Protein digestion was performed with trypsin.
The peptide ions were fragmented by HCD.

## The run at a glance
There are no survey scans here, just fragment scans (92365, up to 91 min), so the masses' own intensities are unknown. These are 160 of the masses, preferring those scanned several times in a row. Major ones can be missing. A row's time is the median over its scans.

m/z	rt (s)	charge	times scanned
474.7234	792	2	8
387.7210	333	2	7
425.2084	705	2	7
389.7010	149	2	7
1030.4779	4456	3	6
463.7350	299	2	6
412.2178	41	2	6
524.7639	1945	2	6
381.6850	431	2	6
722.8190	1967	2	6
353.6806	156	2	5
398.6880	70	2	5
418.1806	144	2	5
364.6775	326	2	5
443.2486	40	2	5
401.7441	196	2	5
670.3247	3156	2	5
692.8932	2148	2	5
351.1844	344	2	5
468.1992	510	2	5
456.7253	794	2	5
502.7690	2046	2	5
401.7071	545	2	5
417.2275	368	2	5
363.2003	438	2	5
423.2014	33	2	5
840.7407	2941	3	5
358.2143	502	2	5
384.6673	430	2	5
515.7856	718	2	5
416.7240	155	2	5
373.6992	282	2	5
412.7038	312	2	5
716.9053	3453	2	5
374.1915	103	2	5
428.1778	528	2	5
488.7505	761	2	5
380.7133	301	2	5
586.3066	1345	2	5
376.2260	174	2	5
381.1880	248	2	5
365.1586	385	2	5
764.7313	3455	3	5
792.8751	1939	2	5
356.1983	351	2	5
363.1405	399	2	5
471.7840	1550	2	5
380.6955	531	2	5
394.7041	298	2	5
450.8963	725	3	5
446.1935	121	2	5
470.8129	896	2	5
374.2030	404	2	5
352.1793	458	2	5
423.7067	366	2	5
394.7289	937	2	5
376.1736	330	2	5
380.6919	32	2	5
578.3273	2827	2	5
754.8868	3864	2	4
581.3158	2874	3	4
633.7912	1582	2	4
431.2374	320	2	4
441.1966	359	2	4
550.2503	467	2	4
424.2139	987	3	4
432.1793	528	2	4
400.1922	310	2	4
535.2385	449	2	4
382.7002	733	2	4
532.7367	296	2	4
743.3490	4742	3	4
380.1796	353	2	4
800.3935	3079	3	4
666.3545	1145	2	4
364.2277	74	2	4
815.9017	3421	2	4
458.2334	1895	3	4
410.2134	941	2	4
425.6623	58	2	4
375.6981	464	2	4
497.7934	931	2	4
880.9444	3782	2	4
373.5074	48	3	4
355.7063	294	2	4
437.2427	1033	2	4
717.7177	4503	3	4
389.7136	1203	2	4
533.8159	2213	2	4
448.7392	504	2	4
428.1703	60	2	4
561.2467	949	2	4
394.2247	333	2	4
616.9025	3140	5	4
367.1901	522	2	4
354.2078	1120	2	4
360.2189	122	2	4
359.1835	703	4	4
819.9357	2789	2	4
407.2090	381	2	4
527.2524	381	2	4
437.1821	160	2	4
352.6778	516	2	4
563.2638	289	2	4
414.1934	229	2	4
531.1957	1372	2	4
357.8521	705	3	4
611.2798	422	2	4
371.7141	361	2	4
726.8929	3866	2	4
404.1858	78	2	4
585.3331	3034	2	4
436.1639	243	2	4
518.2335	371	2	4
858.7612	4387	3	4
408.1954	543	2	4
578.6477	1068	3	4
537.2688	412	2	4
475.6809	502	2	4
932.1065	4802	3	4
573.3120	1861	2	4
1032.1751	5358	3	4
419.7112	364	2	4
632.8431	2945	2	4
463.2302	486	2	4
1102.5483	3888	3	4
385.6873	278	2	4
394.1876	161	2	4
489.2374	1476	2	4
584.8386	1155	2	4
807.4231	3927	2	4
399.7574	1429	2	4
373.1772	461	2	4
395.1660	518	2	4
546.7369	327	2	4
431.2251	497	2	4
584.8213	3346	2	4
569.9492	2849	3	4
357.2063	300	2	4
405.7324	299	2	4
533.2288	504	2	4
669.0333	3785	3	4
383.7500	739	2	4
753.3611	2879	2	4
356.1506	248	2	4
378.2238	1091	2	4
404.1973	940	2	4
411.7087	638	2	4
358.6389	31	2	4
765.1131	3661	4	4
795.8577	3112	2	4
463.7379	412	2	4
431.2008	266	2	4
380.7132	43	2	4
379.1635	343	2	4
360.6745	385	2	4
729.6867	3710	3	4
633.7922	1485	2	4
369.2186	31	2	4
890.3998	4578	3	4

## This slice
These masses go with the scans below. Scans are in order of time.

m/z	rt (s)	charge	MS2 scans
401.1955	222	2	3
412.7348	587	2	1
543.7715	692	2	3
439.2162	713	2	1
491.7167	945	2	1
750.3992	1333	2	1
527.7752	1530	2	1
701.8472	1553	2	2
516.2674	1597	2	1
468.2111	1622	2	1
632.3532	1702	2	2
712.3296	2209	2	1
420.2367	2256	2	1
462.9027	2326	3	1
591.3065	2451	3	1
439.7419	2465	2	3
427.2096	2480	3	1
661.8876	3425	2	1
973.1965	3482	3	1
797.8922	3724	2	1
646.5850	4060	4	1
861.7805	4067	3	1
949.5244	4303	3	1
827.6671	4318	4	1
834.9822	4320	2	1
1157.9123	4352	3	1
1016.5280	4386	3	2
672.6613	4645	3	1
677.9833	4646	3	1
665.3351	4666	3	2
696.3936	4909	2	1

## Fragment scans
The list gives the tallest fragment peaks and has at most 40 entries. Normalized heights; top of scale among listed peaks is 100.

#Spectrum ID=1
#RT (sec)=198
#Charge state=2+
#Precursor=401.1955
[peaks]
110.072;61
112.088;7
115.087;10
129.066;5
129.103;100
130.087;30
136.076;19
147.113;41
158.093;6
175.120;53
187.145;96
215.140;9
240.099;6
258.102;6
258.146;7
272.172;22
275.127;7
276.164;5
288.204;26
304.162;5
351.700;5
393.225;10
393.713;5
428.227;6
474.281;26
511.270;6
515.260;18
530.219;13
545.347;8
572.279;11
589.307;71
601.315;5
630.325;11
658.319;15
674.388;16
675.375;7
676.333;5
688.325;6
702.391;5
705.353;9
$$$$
Peaks accounted for:
  112.088 imm. R-NH3
  158.093 y1-NH3
  175.120 y1
  272.172 y2
  530.219 b6
  630.325 y6
Ranked matches: {"GNATADPR": "25%", "something else": "75%"}

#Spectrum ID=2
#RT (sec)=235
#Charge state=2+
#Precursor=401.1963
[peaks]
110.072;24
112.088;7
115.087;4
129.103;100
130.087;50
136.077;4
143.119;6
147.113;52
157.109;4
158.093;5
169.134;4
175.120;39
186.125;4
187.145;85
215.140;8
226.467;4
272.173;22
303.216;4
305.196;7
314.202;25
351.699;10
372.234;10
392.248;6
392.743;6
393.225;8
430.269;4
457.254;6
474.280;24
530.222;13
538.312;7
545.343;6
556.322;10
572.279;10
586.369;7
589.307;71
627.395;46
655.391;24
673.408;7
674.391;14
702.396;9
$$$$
Peaks accounted for: nothing assigned
Ranked matches: no peptide assigned

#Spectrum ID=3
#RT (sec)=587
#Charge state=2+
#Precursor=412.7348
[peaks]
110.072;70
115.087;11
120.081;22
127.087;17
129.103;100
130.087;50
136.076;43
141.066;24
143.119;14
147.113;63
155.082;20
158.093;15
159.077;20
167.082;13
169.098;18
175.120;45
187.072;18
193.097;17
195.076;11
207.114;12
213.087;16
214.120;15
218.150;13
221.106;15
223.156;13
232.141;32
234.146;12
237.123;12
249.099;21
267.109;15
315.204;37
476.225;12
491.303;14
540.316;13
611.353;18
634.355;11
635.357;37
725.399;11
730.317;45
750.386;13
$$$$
Peaks accounted for:
  129.103 y1-H2O
  130.087 y1-NH3
  147.113 y1
  214.120 b2
  218.150 y2
  315.204 y3
  540.316 y6
  611.353 y7
  725.399 y8
Ranked matches: {"VNAGPAPAK": "99%"}

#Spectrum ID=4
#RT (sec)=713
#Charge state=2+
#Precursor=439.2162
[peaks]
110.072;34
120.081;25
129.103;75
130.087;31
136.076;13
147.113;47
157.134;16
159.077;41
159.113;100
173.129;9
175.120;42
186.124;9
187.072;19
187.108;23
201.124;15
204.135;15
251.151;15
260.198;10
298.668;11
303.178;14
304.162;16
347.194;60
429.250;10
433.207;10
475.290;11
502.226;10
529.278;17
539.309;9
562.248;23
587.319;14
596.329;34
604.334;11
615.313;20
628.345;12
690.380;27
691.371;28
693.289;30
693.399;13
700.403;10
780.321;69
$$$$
Peaks accounted for:
  129.103 y1-H2O
  130.087 y1-NH3
  147.113 y1
  159.077 a2
  186.124 y2-H2O
  187.072 b2
  187.108 y2-NH3
  201.124 y4-NH3 2+
  204.135 y2
  604.334 y6
  691.371 y7
Ranked matches: {"AN(deam)SDATLGK": "65%", "DASEGSALK": "30%"}

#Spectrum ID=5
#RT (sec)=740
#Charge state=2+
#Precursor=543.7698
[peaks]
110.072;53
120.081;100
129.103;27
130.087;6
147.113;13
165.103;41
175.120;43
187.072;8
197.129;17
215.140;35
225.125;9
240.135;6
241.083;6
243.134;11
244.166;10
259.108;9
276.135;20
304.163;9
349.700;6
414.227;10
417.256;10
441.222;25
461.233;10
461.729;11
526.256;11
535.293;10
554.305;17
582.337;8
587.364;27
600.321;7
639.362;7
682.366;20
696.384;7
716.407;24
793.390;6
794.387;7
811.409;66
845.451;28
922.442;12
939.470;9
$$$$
Peaks accounted for:
  110.072 imm. H
  120.081 imm. F
  175.120 y1
  259.108 b2-NH3
  276.135 b2
  304.163 y2
  441.222 y3
  461.233 y7-H2O 2+
  461.729 y7-NH3 2+
  554.305 y4
  682.366 y5
  794.387 y6-NH3
  811.409 y6
  922.442 y7-NH3
  939.470 y7
Ranked matches: {"FQEQIHER": "99%"}
Probably mixed in: ELEEGINKR [z=2] - b2 243.134, y3 417.256, y5 587.364, y6 716.407, y7 845.451

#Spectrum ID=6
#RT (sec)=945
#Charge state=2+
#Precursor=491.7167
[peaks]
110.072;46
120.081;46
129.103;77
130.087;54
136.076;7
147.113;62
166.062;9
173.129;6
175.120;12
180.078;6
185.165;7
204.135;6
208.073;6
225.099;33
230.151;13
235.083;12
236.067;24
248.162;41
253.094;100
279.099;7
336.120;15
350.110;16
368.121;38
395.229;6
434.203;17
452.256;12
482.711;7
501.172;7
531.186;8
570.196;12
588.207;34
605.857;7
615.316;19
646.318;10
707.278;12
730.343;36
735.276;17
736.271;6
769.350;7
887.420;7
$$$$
Peaks accounted for:
  110.072 imm. H
  120.081 imm. F
  129.103 y1-H2O
  130.087 y1-NH3
  136.076 imm. Y
  147.113 y1
  225.099 a2
  230.151 y2-H2O
  235.083 b2-H2O
  248.162 y2
  253.094 b2
  279.099 internal DY
  336.120 internal DYG
  350.110 b3-H2O
  368.121 b3
  395.229 y3
  434.203 y7 2+
  452.256 y4
  482.711 precursor-H2O 2+
  531.186 b4
  570.196 b5-H2O
  588.207 b5
  615.316 y5
  707.278 a6
  730.343 y6
  735.276 b6
Ranked matches: {"DHDYGFTK": "99%"}

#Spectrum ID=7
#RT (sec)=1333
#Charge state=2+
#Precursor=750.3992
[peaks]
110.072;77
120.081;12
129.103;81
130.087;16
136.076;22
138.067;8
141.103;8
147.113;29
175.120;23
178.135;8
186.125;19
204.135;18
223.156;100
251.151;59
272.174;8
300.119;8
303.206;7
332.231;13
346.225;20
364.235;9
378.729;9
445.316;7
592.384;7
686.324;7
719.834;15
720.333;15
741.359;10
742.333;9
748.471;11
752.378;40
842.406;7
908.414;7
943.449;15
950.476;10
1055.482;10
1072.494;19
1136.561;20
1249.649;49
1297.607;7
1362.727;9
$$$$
Peaks accounted for:
  110.072 imm. H
  120.081 imm. F
  129.103 y1-H2O
  130.087 y1-NH3
  147.113 y1
  186.125 internal GK
  223.156 a2
  251.151 b2
  332.231 y3
  346.225 b3-H2O
  364.235 b3
  445.316 y4
  592.384 y5
  908.414 b8
  1055.482 b9
  1136.561 y10
  1249.649 y11
  1362.727 y12
Ranked matches: {"HIIGENDEFIGKK": "98%"}

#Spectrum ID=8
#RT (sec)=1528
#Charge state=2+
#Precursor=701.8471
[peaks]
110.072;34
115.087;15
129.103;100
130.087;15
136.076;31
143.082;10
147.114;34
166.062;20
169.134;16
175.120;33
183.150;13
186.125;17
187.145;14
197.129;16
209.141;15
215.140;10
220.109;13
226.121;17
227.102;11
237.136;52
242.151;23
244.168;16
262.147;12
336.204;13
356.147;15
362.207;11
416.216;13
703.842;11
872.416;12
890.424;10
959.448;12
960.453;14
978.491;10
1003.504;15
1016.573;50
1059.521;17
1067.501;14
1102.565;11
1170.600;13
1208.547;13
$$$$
Peaks accounted for:
  110.072 imm. H
  129.103 y1-H2O
  130.087 y1-NH3
  147.114 y1
  209.141 a2
  237.136 b2
  336.204 b3
  1067.501 y9
  1102.565 y10-CH4SO
Ranked matches: {"VHVTM(ox)ESLLDDK": "90%"}

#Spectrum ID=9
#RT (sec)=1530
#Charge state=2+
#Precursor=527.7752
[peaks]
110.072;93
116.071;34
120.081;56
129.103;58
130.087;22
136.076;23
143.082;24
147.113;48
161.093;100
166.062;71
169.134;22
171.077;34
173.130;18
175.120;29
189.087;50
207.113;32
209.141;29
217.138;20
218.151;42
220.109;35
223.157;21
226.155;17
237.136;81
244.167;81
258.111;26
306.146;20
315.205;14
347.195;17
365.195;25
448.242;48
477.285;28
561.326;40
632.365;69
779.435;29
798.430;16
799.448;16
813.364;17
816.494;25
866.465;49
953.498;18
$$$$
Peaks accounted for:
  120.081 imm. F
  129.103 y1-H2O
  130.087 y1-NH3
  147.113 y1
  161.093 a2
  171.077 b2-H2O
  189.087 b2
  218.151 y2
  258.111 b3-H2O
  306.146 internal SFA
  347.195 y3
  448.242 y4
  561.326 y5
  632.365 y6
  779.435 y7
  866.465 y8
  953.498 y9
Ranked matches: {"TSSFALTEAK": "99%"}

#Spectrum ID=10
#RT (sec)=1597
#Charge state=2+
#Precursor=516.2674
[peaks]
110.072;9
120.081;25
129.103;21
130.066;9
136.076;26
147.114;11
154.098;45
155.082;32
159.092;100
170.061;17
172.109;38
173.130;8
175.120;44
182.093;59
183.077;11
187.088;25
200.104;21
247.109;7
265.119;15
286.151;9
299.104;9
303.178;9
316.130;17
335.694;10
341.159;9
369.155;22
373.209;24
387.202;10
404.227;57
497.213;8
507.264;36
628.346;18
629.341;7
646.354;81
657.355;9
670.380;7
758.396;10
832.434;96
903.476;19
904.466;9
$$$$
Peaks accounted for:
  159.092 imm. W
  172.109 a2
  175.120 y1
  182.093 b2-H2O
  183.077 b2-NH3
  200.104 b2
  286.151 y2-NH3
  303.178 y2
  316.130 internal WE
  369.155 b3-NH3
  387.202 y3-NH3
  404.227 y3
  497.213 b4-H2O
  507.264 precursor-H2O 2+
  628.346 y5-H2O
  646.354 y5
  832.434 y6
  903.476 y7
Ranked matches: {"QAWEITQR": "99%"}

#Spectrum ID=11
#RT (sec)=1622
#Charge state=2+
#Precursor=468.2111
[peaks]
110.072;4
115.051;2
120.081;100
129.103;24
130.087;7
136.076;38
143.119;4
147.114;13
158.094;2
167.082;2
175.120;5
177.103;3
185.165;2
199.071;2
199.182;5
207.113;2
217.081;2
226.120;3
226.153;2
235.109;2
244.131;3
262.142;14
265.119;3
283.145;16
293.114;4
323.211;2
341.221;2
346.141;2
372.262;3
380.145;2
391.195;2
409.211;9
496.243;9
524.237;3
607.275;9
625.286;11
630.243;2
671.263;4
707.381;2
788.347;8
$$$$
Peaks accounted for:
  120.081 imm. F
  129.103 y1-H2O
  130.087 y1-NH3
  136.076 imm. Y
  147.114 y1
  199.071 internal ES-H2O
  207.113 internal SF-CO
  217.081 internal ES
  235.109 internal SF
  244.131 y2-H2O
  262.142 y2
  265.119 internal YE-CO
  283.145 a2
  293.114 internal YE
  380.145 internal YES
  391.195 y3-H2O
  409.211 y3
  496.243 y4
  607.275 y5-H2O
  625.286 y5
  788.347 y6
Ranked matches: {"FYESFDK": "99%"}

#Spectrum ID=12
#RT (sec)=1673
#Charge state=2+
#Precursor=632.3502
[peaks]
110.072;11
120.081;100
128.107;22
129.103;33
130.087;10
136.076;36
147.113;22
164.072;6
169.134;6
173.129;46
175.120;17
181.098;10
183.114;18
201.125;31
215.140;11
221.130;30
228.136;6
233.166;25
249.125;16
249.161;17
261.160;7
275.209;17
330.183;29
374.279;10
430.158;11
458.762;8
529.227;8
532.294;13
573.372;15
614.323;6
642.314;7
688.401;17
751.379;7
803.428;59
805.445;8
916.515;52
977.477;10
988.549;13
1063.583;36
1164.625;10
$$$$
Peaks accounted for:
  120.081 imm. F
  129.103 y1-H2O
  130.087 y1-NH3
  147.113 y1
  173.129 a2
  183.114 b2-H2O
  201.125 b2
  221.130 internal TF-CO
  228.136 internal QV
  233.166 internal FL-CO
  249.125 internal TF
  261.160 internal FL
  275.209 y2
  330.183 b3-H2O
  374.279 y3
  430.158 internal DDAQ
  458.762 y8 2+
  532.294 y9 2+
  573.372 y5
  688.401 y6
  803.428 y7
  916.515 y8
  1063.583 y9
  1164.625 y10
Ranked matches: {"VTFLDDAQVKK": "99%"}

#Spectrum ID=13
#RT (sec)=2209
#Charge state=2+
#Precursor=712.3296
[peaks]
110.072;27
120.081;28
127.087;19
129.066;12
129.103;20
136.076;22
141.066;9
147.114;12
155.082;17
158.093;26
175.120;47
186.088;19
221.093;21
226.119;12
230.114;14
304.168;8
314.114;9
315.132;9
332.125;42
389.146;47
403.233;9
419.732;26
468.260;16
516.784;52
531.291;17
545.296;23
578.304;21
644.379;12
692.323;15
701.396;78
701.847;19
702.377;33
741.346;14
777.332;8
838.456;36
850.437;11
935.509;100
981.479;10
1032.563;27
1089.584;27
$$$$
Peaks accounted for:
  120.081 imm. F
  129.103 y1-H2O
  147.114 y1
  158.093 a2
  186.088 b2
  315.132 b3
  850.437 y7
  981.479 y8
Ranked matches: {"NAEQMNFAEIEK": "90%"}

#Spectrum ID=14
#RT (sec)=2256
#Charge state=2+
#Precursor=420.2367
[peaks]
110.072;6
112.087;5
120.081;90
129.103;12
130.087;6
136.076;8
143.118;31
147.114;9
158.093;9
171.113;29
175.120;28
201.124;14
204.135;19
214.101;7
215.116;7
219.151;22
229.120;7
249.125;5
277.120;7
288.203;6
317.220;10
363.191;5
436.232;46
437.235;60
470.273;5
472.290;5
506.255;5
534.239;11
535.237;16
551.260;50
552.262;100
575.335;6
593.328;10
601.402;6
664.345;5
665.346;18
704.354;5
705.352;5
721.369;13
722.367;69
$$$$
Peaks accounted for:
  120.081 imm. F
  129.103 y1-H2O
  130.087 y1-NH3
  147.114 y1
  204.135 y2
  219.151 a2
  317.220 y3
  593.328 y5
Ranked matches: {"FVEFIGK": "95%"}

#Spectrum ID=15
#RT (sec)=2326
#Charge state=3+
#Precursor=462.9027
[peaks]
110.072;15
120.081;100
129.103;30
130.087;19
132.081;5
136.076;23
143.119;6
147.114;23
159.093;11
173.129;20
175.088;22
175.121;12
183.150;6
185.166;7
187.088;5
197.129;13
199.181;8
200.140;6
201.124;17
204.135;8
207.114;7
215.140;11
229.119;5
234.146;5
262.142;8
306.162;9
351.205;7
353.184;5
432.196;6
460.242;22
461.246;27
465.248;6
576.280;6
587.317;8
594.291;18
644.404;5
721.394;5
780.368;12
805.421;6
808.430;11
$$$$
Peaks accounted for:
  110.072 imm. H
  129.103 y1-H2O
  130.087 y1-NH3
  147.114 y1
  262.142 y2
Ranked matches: {"VHVTMESLLDDK": "60%", "something else": "40%"}

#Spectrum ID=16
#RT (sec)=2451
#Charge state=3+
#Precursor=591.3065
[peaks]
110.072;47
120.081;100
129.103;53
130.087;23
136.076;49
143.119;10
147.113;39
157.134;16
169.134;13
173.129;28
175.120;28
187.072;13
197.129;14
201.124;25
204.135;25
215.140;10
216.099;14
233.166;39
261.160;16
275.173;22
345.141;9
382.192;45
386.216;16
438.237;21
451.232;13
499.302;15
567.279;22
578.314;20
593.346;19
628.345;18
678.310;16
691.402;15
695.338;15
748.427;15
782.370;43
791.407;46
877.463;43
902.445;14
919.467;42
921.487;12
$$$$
Peaks accounted for:
  110.072 imm. H
  129.103 y1-H2O
  130.087 y1-NH3
  136.076 imm. Y
  147.113 y1
  169.134 internal PV-CO
  173.129 internal LS-CO
  187.072 internal GE
  197.129 internal PV
  201.124 internal LS
  204.135 y2
  216.099 internal SQ
  275.173 y3
  345.141 internal SQE
  382.192 b3
  438.237 y4
  567.279 y5
  578.314 b5
  678.310 y6-NH3
  691.402 b6
  695.338 y6
  748.427 b7
  782.370 y7
  877.463 b8
Ranked matches: {"MIHPVIGELSQEYAGK": "99%"}

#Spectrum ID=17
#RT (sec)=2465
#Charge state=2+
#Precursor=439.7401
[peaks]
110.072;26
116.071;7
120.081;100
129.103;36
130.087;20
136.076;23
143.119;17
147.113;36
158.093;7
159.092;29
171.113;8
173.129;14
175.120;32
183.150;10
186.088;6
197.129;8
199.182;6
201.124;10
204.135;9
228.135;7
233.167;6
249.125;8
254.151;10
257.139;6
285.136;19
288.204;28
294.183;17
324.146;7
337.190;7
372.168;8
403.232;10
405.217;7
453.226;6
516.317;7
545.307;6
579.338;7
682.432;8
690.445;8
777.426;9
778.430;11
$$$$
Peaks accounted for:
  120.081 imm. F
  158.093 y1-NH3
  175.120 y1
  288.204 y2
  403.232 y3
  516.317 y4
Ranked matches: {"QSFLDLR": "55%", "TNFVEIR": "35%"}

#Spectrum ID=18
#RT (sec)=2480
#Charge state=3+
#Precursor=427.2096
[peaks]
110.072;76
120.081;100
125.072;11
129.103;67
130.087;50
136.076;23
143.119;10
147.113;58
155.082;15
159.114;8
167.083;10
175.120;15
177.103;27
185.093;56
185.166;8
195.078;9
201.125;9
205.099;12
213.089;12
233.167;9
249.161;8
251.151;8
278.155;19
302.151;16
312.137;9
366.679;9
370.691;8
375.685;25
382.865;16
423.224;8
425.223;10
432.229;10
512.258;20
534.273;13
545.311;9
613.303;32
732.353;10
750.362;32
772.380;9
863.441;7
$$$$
Peaks accounted for:
  110.072 imm. H
  120.081 imm. F
  129.103 y1-H2O
  130.087 y1-NH3
  147.113 y1
  155.082 internal PG
  177.103 internal GF-CO
  185.093 a2
  195.078 b2-H2O
  205.099 internal GF
  213.089 b2
  251.151 internal IH
  278.155 y2
  302.151 internal PGF
  366.679 y6-H2O 2+
  375.685 y6 2+
  423.224 y7-H2O 2+
  425.223 y3
  432.229 y7 2+
  512.258 y4
  534.273 y9 2+
  613.303 y5
  732.353 y6-H2O
  750.362 y6
  863.441 y7
Ranked matches: {"DPGFIHTSFMK": "99%"}

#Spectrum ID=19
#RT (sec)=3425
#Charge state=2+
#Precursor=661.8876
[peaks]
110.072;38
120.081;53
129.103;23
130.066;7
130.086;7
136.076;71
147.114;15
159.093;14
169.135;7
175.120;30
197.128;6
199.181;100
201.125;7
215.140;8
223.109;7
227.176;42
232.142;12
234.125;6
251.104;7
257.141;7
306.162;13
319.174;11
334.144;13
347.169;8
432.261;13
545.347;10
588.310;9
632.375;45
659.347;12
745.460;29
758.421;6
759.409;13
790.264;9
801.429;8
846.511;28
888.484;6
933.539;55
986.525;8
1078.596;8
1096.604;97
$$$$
Peaks accounted for:
  136.076 imm. Y
  175.120 y1
  197.128 internal TI-H2O
  199.181 a2
  201.125 internal IS
  215.140 internal TI
  223.109 internal YS-CO
  227.176 b2
  251.104 internal YS
  319.174 y3
  432.261 y4
  545.347 y5
  632.375 y6
  745.460 y7
  846.511 y8
  933.539 y9
  1078.596 y10-H2O
  1096.604 y10
Ranked matches: {"LIYSTISILGSR": "99%"}

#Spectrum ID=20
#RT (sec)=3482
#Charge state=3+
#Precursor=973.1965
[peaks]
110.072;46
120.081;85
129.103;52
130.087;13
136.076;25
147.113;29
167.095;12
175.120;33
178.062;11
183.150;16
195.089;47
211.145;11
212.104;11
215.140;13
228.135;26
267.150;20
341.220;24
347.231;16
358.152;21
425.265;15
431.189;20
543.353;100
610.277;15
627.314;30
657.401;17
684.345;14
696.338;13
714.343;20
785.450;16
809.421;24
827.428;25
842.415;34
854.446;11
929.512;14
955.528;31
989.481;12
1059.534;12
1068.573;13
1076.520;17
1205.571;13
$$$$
Peaks accounted for:
  110.072 imm. H
  120.081 imm. F
  129.103 y1-H2O
  130.087 y1-NH3
  147.113 y1
  228.135 b2
  341.220 b3
  854.446 y7
  1068.573 y9
Ranked matches: {"LNLLKPISIEQPN(deam)GPSFTIEDNHIVK": "45%", "LNLLKPISIEQPNGPSFTIEDNHIVK via the M+1 peak": "10%", "something else": "45%"}

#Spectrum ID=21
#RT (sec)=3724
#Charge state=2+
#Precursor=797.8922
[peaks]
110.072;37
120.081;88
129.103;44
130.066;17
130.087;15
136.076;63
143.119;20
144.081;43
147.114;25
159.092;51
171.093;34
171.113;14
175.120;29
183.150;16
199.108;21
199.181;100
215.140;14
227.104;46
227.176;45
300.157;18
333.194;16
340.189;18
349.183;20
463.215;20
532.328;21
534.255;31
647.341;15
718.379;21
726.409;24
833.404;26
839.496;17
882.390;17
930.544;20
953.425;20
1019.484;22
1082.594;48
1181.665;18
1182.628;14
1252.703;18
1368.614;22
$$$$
Peaks accounted for:
  129.103 y1-H2O
  130.087 y1-NH3
  136.076 imm. Y
  147.114 y1
  159.092 imm. W
  199.181 a2
  227.176 b2
  300.157 internal IAD
  463.215 y4
  534.255 y5
  647.341 y6
  718.379 y7
  833.404 y8
  1019.484 y9
  1368.614 y12
Ranked matches: {"IIADYWDALANDSK": "99%"}

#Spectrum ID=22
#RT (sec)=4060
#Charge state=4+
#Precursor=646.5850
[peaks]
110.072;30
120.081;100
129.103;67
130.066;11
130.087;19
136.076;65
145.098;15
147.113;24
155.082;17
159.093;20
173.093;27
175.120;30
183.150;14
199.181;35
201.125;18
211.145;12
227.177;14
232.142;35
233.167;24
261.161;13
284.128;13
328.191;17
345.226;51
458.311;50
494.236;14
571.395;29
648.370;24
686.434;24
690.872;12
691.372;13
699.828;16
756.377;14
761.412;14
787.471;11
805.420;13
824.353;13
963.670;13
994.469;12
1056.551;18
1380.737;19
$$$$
Peaks accounted for:
  110.072 imm. H
  136.076 imm. Y
  159.093 imm. W
  175.120 y1
  232.142 y2
  328.191 internal IVD
  345.226 y3
  458.311 y4
  494.236 b5
  571.395 y5
  699.828 b12 2+
  756.377 b13 2+
  787.471 y7
  824.353 b8
Ranked matches: {"AADHVNTDKPWYIVDATDLILGR": "90%"}

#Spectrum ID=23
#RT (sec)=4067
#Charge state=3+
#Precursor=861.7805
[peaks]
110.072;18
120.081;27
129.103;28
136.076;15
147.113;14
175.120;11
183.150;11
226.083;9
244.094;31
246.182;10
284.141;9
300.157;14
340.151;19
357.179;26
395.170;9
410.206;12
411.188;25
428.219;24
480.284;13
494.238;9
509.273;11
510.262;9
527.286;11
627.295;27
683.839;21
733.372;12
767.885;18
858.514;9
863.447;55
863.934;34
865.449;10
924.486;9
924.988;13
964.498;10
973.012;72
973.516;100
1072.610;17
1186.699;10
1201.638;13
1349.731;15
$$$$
Peaks accounted for:
  110.072 imm. H
  136.076 imm. Y
  175.120 y1
  395.170 b4
  494.238 b5
  858.514 y8
  1072.610 y10
Ranked matches: {"AADHVNTDKPWYIVDATDLILGR": "90%"}
Probably mixed in: QDLAVIPPNSTVHYEVELVSFVK [z=3] - y1 147.113, b2 244.094, y2 246.182, b3 357.179, b4 428.219, y4 480.284, b5 527.286

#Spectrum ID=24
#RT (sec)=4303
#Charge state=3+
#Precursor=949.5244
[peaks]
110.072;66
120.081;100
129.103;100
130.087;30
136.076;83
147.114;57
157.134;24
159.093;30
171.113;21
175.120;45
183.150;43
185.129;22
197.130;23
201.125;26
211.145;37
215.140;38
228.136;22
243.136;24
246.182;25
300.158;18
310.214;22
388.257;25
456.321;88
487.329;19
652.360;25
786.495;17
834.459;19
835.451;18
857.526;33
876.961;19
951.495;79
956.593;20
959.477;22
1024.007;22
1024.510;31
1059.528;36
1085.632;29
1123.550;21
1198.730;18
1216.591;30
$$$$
Peaks accounted for:
  110.072 imm. H
  129.103 y1-H2O
  130.087 y1-NH3
  147.114 y1
  228.136 b2
  246.182 y2
  310.214 internal VPI
  456.321 y4
  652.360 b13-H2O 2+
  959.477 b18-NH3 2+
  1024.007 b19-NH3 2+
  1024.510 b19-NH3 2+ iso1
Ranked matches: {"LNLHGIVSVESATLLEEEEVEVPIVK": "25%", "something else": "75%"}

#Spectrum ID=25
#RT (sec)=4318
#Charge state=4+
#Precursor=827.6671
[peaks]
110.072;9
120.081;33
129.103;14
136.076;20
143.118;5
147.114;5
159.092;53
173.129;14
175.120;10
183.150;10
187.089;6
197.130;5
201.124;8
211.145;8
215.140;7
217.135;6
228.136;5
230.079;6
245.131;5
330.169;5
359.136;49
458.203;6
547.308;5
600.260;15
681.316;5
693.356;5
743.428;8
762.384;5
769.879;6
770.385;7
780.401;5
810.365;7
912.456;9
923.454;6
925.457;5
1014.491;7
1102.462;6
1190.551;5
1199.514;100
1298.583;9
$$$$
Peaks accounted for:
  110.072 imm. H
  120.081 imm. F
  129.103 y1-H2O
  136.076 imm. Y
  147.114 y1
  330.169 internal IDT
  547.308 y4
  693.356 b6
  743.428 y6
  762.384 b7-H2O
  780.401 b7
  925.457 b8-H2O
  1014.491 b9
Ranked matches: {"EAHEILSYAFDQGINIIDTAEAYPVPM(ox)RK": "60%", "something else": "40%"}

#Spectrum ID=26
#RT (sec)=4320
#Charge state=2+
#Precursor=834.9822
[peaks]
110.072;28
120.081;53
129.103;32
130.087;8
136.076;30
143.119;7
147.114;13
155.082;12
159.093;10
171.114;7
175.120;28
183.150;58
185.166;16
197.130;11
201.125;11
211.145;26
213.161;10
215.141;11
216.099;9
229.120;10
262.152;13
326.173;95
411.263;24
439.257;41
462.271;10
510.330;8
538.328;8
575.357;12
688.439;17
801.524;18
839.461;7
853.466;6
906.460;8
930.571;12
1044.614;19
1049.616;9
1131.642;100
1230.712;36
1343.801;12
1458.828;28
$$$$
Peaks accounted for:
  175.120 y1
  183.150 a2
  185.166 internal LV-CO
  201.125 internal LS
  211.145 b2
  213.161 internal LV
  229.120 internal LD
  326.173 b3
  411.263 a4
  439.257 b4
  462.271 y4
  510.330 a5
  538.328 b5
  575.357 y5
  688.439 y6
  801.524 y7
  930.571 y8
  1044.614 y9
  1131.642 y10
  1230.712 y11
  1343.801 y12
  1458.828 y13
Ranked matches: {"PLDLVSNEIILSSLR": "50%", "PLDIVSNEIILSSLR": "50%"}

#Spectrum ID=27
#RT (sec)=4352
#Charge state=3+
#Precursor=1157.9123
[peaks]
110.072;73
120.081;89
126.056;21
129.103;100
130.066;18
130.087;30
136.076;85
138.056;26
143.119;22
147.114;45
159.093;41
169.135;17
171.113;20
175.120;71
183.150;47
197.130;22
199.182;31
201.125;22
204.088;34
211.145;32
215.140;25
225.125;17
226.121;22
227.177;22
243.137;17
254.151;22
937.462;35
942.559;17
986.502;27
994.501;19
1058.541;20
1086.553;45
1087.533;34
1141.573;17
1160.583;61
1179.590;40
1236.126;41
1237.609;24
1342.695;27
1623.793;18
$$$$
Peaks accounted for:
  120.081 imm. F
  159.093 imm. W
  175.120 y1
  199.182 a2
  226.121 y3 2+
  227.177 b2
  937.462 y17 2+
  986.502 y8-NH3
  1086.553 y20 2+
  1179.590 y21 2+
  1236.126 y22 2+
  1342.695 y24 2+
Ranked matches: {"LIMSEDVNVLWGQIPSAGEEVSNERPGLFER": "90%"}

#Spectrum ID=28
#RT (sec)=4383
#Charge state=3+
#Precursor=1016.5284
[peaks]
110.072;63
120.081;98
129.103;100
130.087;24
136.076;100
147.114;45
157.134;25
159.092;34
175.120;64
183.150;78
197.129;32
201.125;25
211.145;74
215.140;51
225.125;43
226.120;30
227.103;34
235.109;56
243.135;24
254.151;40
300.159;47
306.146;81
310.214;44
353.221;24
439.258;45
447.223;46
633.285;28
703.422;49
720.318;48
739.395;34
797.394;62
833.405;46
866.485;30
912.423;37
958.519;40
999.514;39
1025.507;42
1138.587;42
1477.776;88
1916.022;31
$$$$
Peaks accounted for:
  110.072 imm. H
  136.076 imm. Y
  175.120 y1
  183.150 internal PI-CO
  197.129 internal VP
  201.125 internal IS
  211.145 internal PI
  215.140 internal EI-CO
  225.125 internal EI-H2O
  227.103 internal EP
  235.109 b2
  243.135 internal EI
  300.159 internal GIE
  306.146 b3
  310.214 internal LVP
  439.258 internal PIVE
  739.395 y13 2+
  797.394 y7
  912.423 y8
  958.519 y17 2+
  1025.507 y9
  1138.587 y10
  1477.776 y13
  1916.022 y17
Ranked matches: {"YAAISQDNGLVPIVEPEILLDGEHGIER": "90%"}

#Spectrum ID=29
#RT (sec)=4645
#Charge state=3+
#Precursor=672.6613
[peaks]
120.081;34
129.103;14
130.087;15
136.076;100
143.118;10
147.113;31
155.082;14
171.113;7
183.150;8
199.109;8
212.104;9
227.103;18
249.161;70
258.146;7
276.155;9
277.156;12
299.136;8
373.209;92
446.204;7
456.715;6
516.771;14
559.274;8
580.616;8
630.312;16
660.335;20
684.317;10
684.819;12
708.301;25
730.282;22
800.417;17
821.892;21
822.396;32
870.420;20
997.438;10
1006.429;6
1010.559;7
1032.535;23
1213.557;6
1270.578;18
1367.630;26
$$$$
Peaks accounted for:
  120.081 imm. F
  129.103 y1-H2O
  130.087 y1-NH3
  136.076 imm. Y
  143.118 internal LG-CO
  147.113 y1
  155.082 internal PG
  171.113 internal LG
  199.109 internal PE-CO
  212.104 internal PGG
  227.103 internal PE
  249.161 a2
  258.146 y2-H2O
  276.155 y2
  277.156 b2
  299.136 internal PGGS
  373.209 y3
  446.204 internal PGGSF
  559.274 y5
  580.616 y17 3+
  630.312 y6
  800.417 y8
  821.892 y16 2+
  822.396 y16 2+ iso1
  870.420 y17 2+
  1006.429 b9
  1010.559 y10
Ranked matches: {"LYPGGSFFDPLGLAADPEK with a sodium ion in place of a proton (+21.982 Da) (unlocalised)": "90%"}

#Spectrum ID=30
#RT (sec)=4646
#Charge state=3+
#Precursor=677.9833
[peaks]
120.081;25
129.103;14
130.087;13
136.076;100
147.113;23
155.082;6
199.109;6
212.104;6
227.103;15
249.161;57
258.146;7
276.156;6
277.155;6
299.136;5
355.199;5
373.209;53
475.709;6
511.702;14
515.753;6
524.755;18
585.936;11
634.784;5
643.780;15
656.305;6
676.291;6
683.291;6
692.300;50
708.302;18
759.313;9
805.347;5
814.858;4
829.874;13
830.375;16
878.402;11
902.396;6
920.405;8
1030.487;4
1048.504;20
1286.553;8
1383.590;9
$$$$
Peaks accounted for: nothing assigned
Ranked matches: unassigned

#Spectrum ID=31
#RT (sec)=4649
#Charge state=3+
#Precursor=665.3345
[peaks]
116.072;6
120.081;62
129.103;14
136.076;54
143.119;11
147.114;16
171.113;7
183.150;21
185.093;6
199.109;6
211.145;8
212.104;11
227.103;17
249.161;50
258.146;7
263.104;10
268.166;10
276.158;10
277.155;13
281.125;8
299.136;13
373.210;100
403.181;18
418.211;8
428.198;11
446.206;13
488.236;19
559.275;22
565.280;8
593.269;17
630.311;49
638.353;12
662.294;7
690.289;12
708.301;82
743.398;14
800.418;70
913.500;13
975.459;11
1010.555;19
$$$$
Compared with scan 29, this peptide measures about 21.98 Da lighter. Shared peaks include scan 29's b2, y1, y2, y3, y5, y6, y8 and y10.
Peaks accounted for:
  120.081 imm. F
  129.103 y1-H2O
  136.076 imm. Y
  143.119 internal LG-CO
  147.114 y1
  171.113 internal LG
  183.150 internal PL-CO
  199.109 internal PE-CO
  211.145 internal PL
  212.104 internal PGG
  227.103 internal PE
  249.161 a2
  258.146 y2-H2O
  263.104 internal FD
  268.166 internal PLG
  276.158 y2
  277.155 b2
  299.136 internal PGGS
  373.210 y3
  446.206 internal PGGSF
  488.236 y4
  559.275 y5
  630.311 y6
  743.398 y7
  800.418 y8
  913.500 y9
  1010.555 y10
Ranked matches: {"LYPGGSFFDPLGLAADPEK": "99%"}

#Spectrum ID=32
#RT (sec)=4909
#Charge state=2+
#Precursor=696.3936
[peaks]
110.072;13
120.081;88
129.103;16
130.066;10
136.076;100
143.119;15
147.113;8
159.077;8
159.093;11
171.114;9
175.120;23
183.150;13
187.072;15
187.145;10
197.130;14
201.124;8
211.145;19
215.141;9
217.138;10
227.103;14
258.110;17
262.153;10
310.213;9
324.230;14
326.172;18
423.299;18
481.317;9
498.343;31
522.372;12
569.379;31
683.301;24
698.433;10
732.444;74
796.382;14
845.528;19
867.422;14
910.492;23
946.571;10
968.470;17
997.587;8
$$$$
Peaks accounted for:
  120.081 imm. F
  129.103 y1-H2O
  147.113 y1
  159.077 a2
  187.072 b2
  258.110 b3
Ranked matches: {"DAAITFLEGIITK": "90%"}

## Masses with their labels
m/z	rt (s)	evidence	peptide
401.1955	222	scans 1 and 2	GNATADPR (only a guess)
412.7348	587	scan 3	VNAGPAPAK
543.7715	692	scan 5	FQEQIHER
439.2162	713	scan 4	AN(deam)SDATLGK (uncertain)
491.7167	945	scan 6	DHDYGFTK
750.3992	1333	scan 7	HIIGENDEFIGKK
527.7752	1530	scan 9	TSSFALTEAK
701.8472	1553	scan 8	VHVTM(ox)ESLLDDK
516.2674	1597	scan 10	QAWEITQR
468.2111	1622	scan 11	FYESFDK
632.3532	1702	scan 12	VTFLDDAQVKK
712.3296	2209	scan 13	NAEQMNFAEIEK
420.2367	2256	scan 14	FVEFIGK
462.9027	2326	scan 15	VHVTMESLLDDK (uncertain)
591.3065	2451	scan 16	MIHPVIGELSQEYAGK
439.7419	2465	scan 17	QSFLDLR (uncertain)
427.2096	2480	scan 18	DPGFIHTSFMK
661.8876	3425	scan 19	LIYSTISILGSR
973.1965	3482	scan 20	LNLLKPISIEQPN(deam)GPSFTIEDNHIVK (only a guess)
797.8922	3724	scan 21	IIADYWDALANDSK
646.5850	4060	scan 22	AADHVNTDKPWYIVDATDLILGR
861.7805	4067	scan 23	AADHVNTDKPWYIVDATDLILGR
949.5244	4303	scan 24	LNLHGIVSVESATLLEEEEVEVPIVK (only a guess)
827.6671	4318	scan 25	EAHEILSYAFDQGINIIDTAEAYPVPM(ox)RK (uncertain)
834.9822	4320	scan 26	PLDLVSNEIILSSLR (I or L uncertain)
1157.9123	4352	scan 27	LIMSEDVNVLWGQIPSAGEEVSNERPGLFER
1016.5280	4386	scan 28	YAAISQDNGLVPIVEPEILLDGEHGIER
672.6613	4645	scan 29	LYPGGSFFDPLGLAADPEK + a sodium ion in place of a proton (+21.982 Da) (site open)
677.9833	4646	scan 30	unknown
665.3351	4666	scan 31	LYPGGSFFDPLGLAADPEK
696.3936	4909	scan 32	DAAITFLEGIITK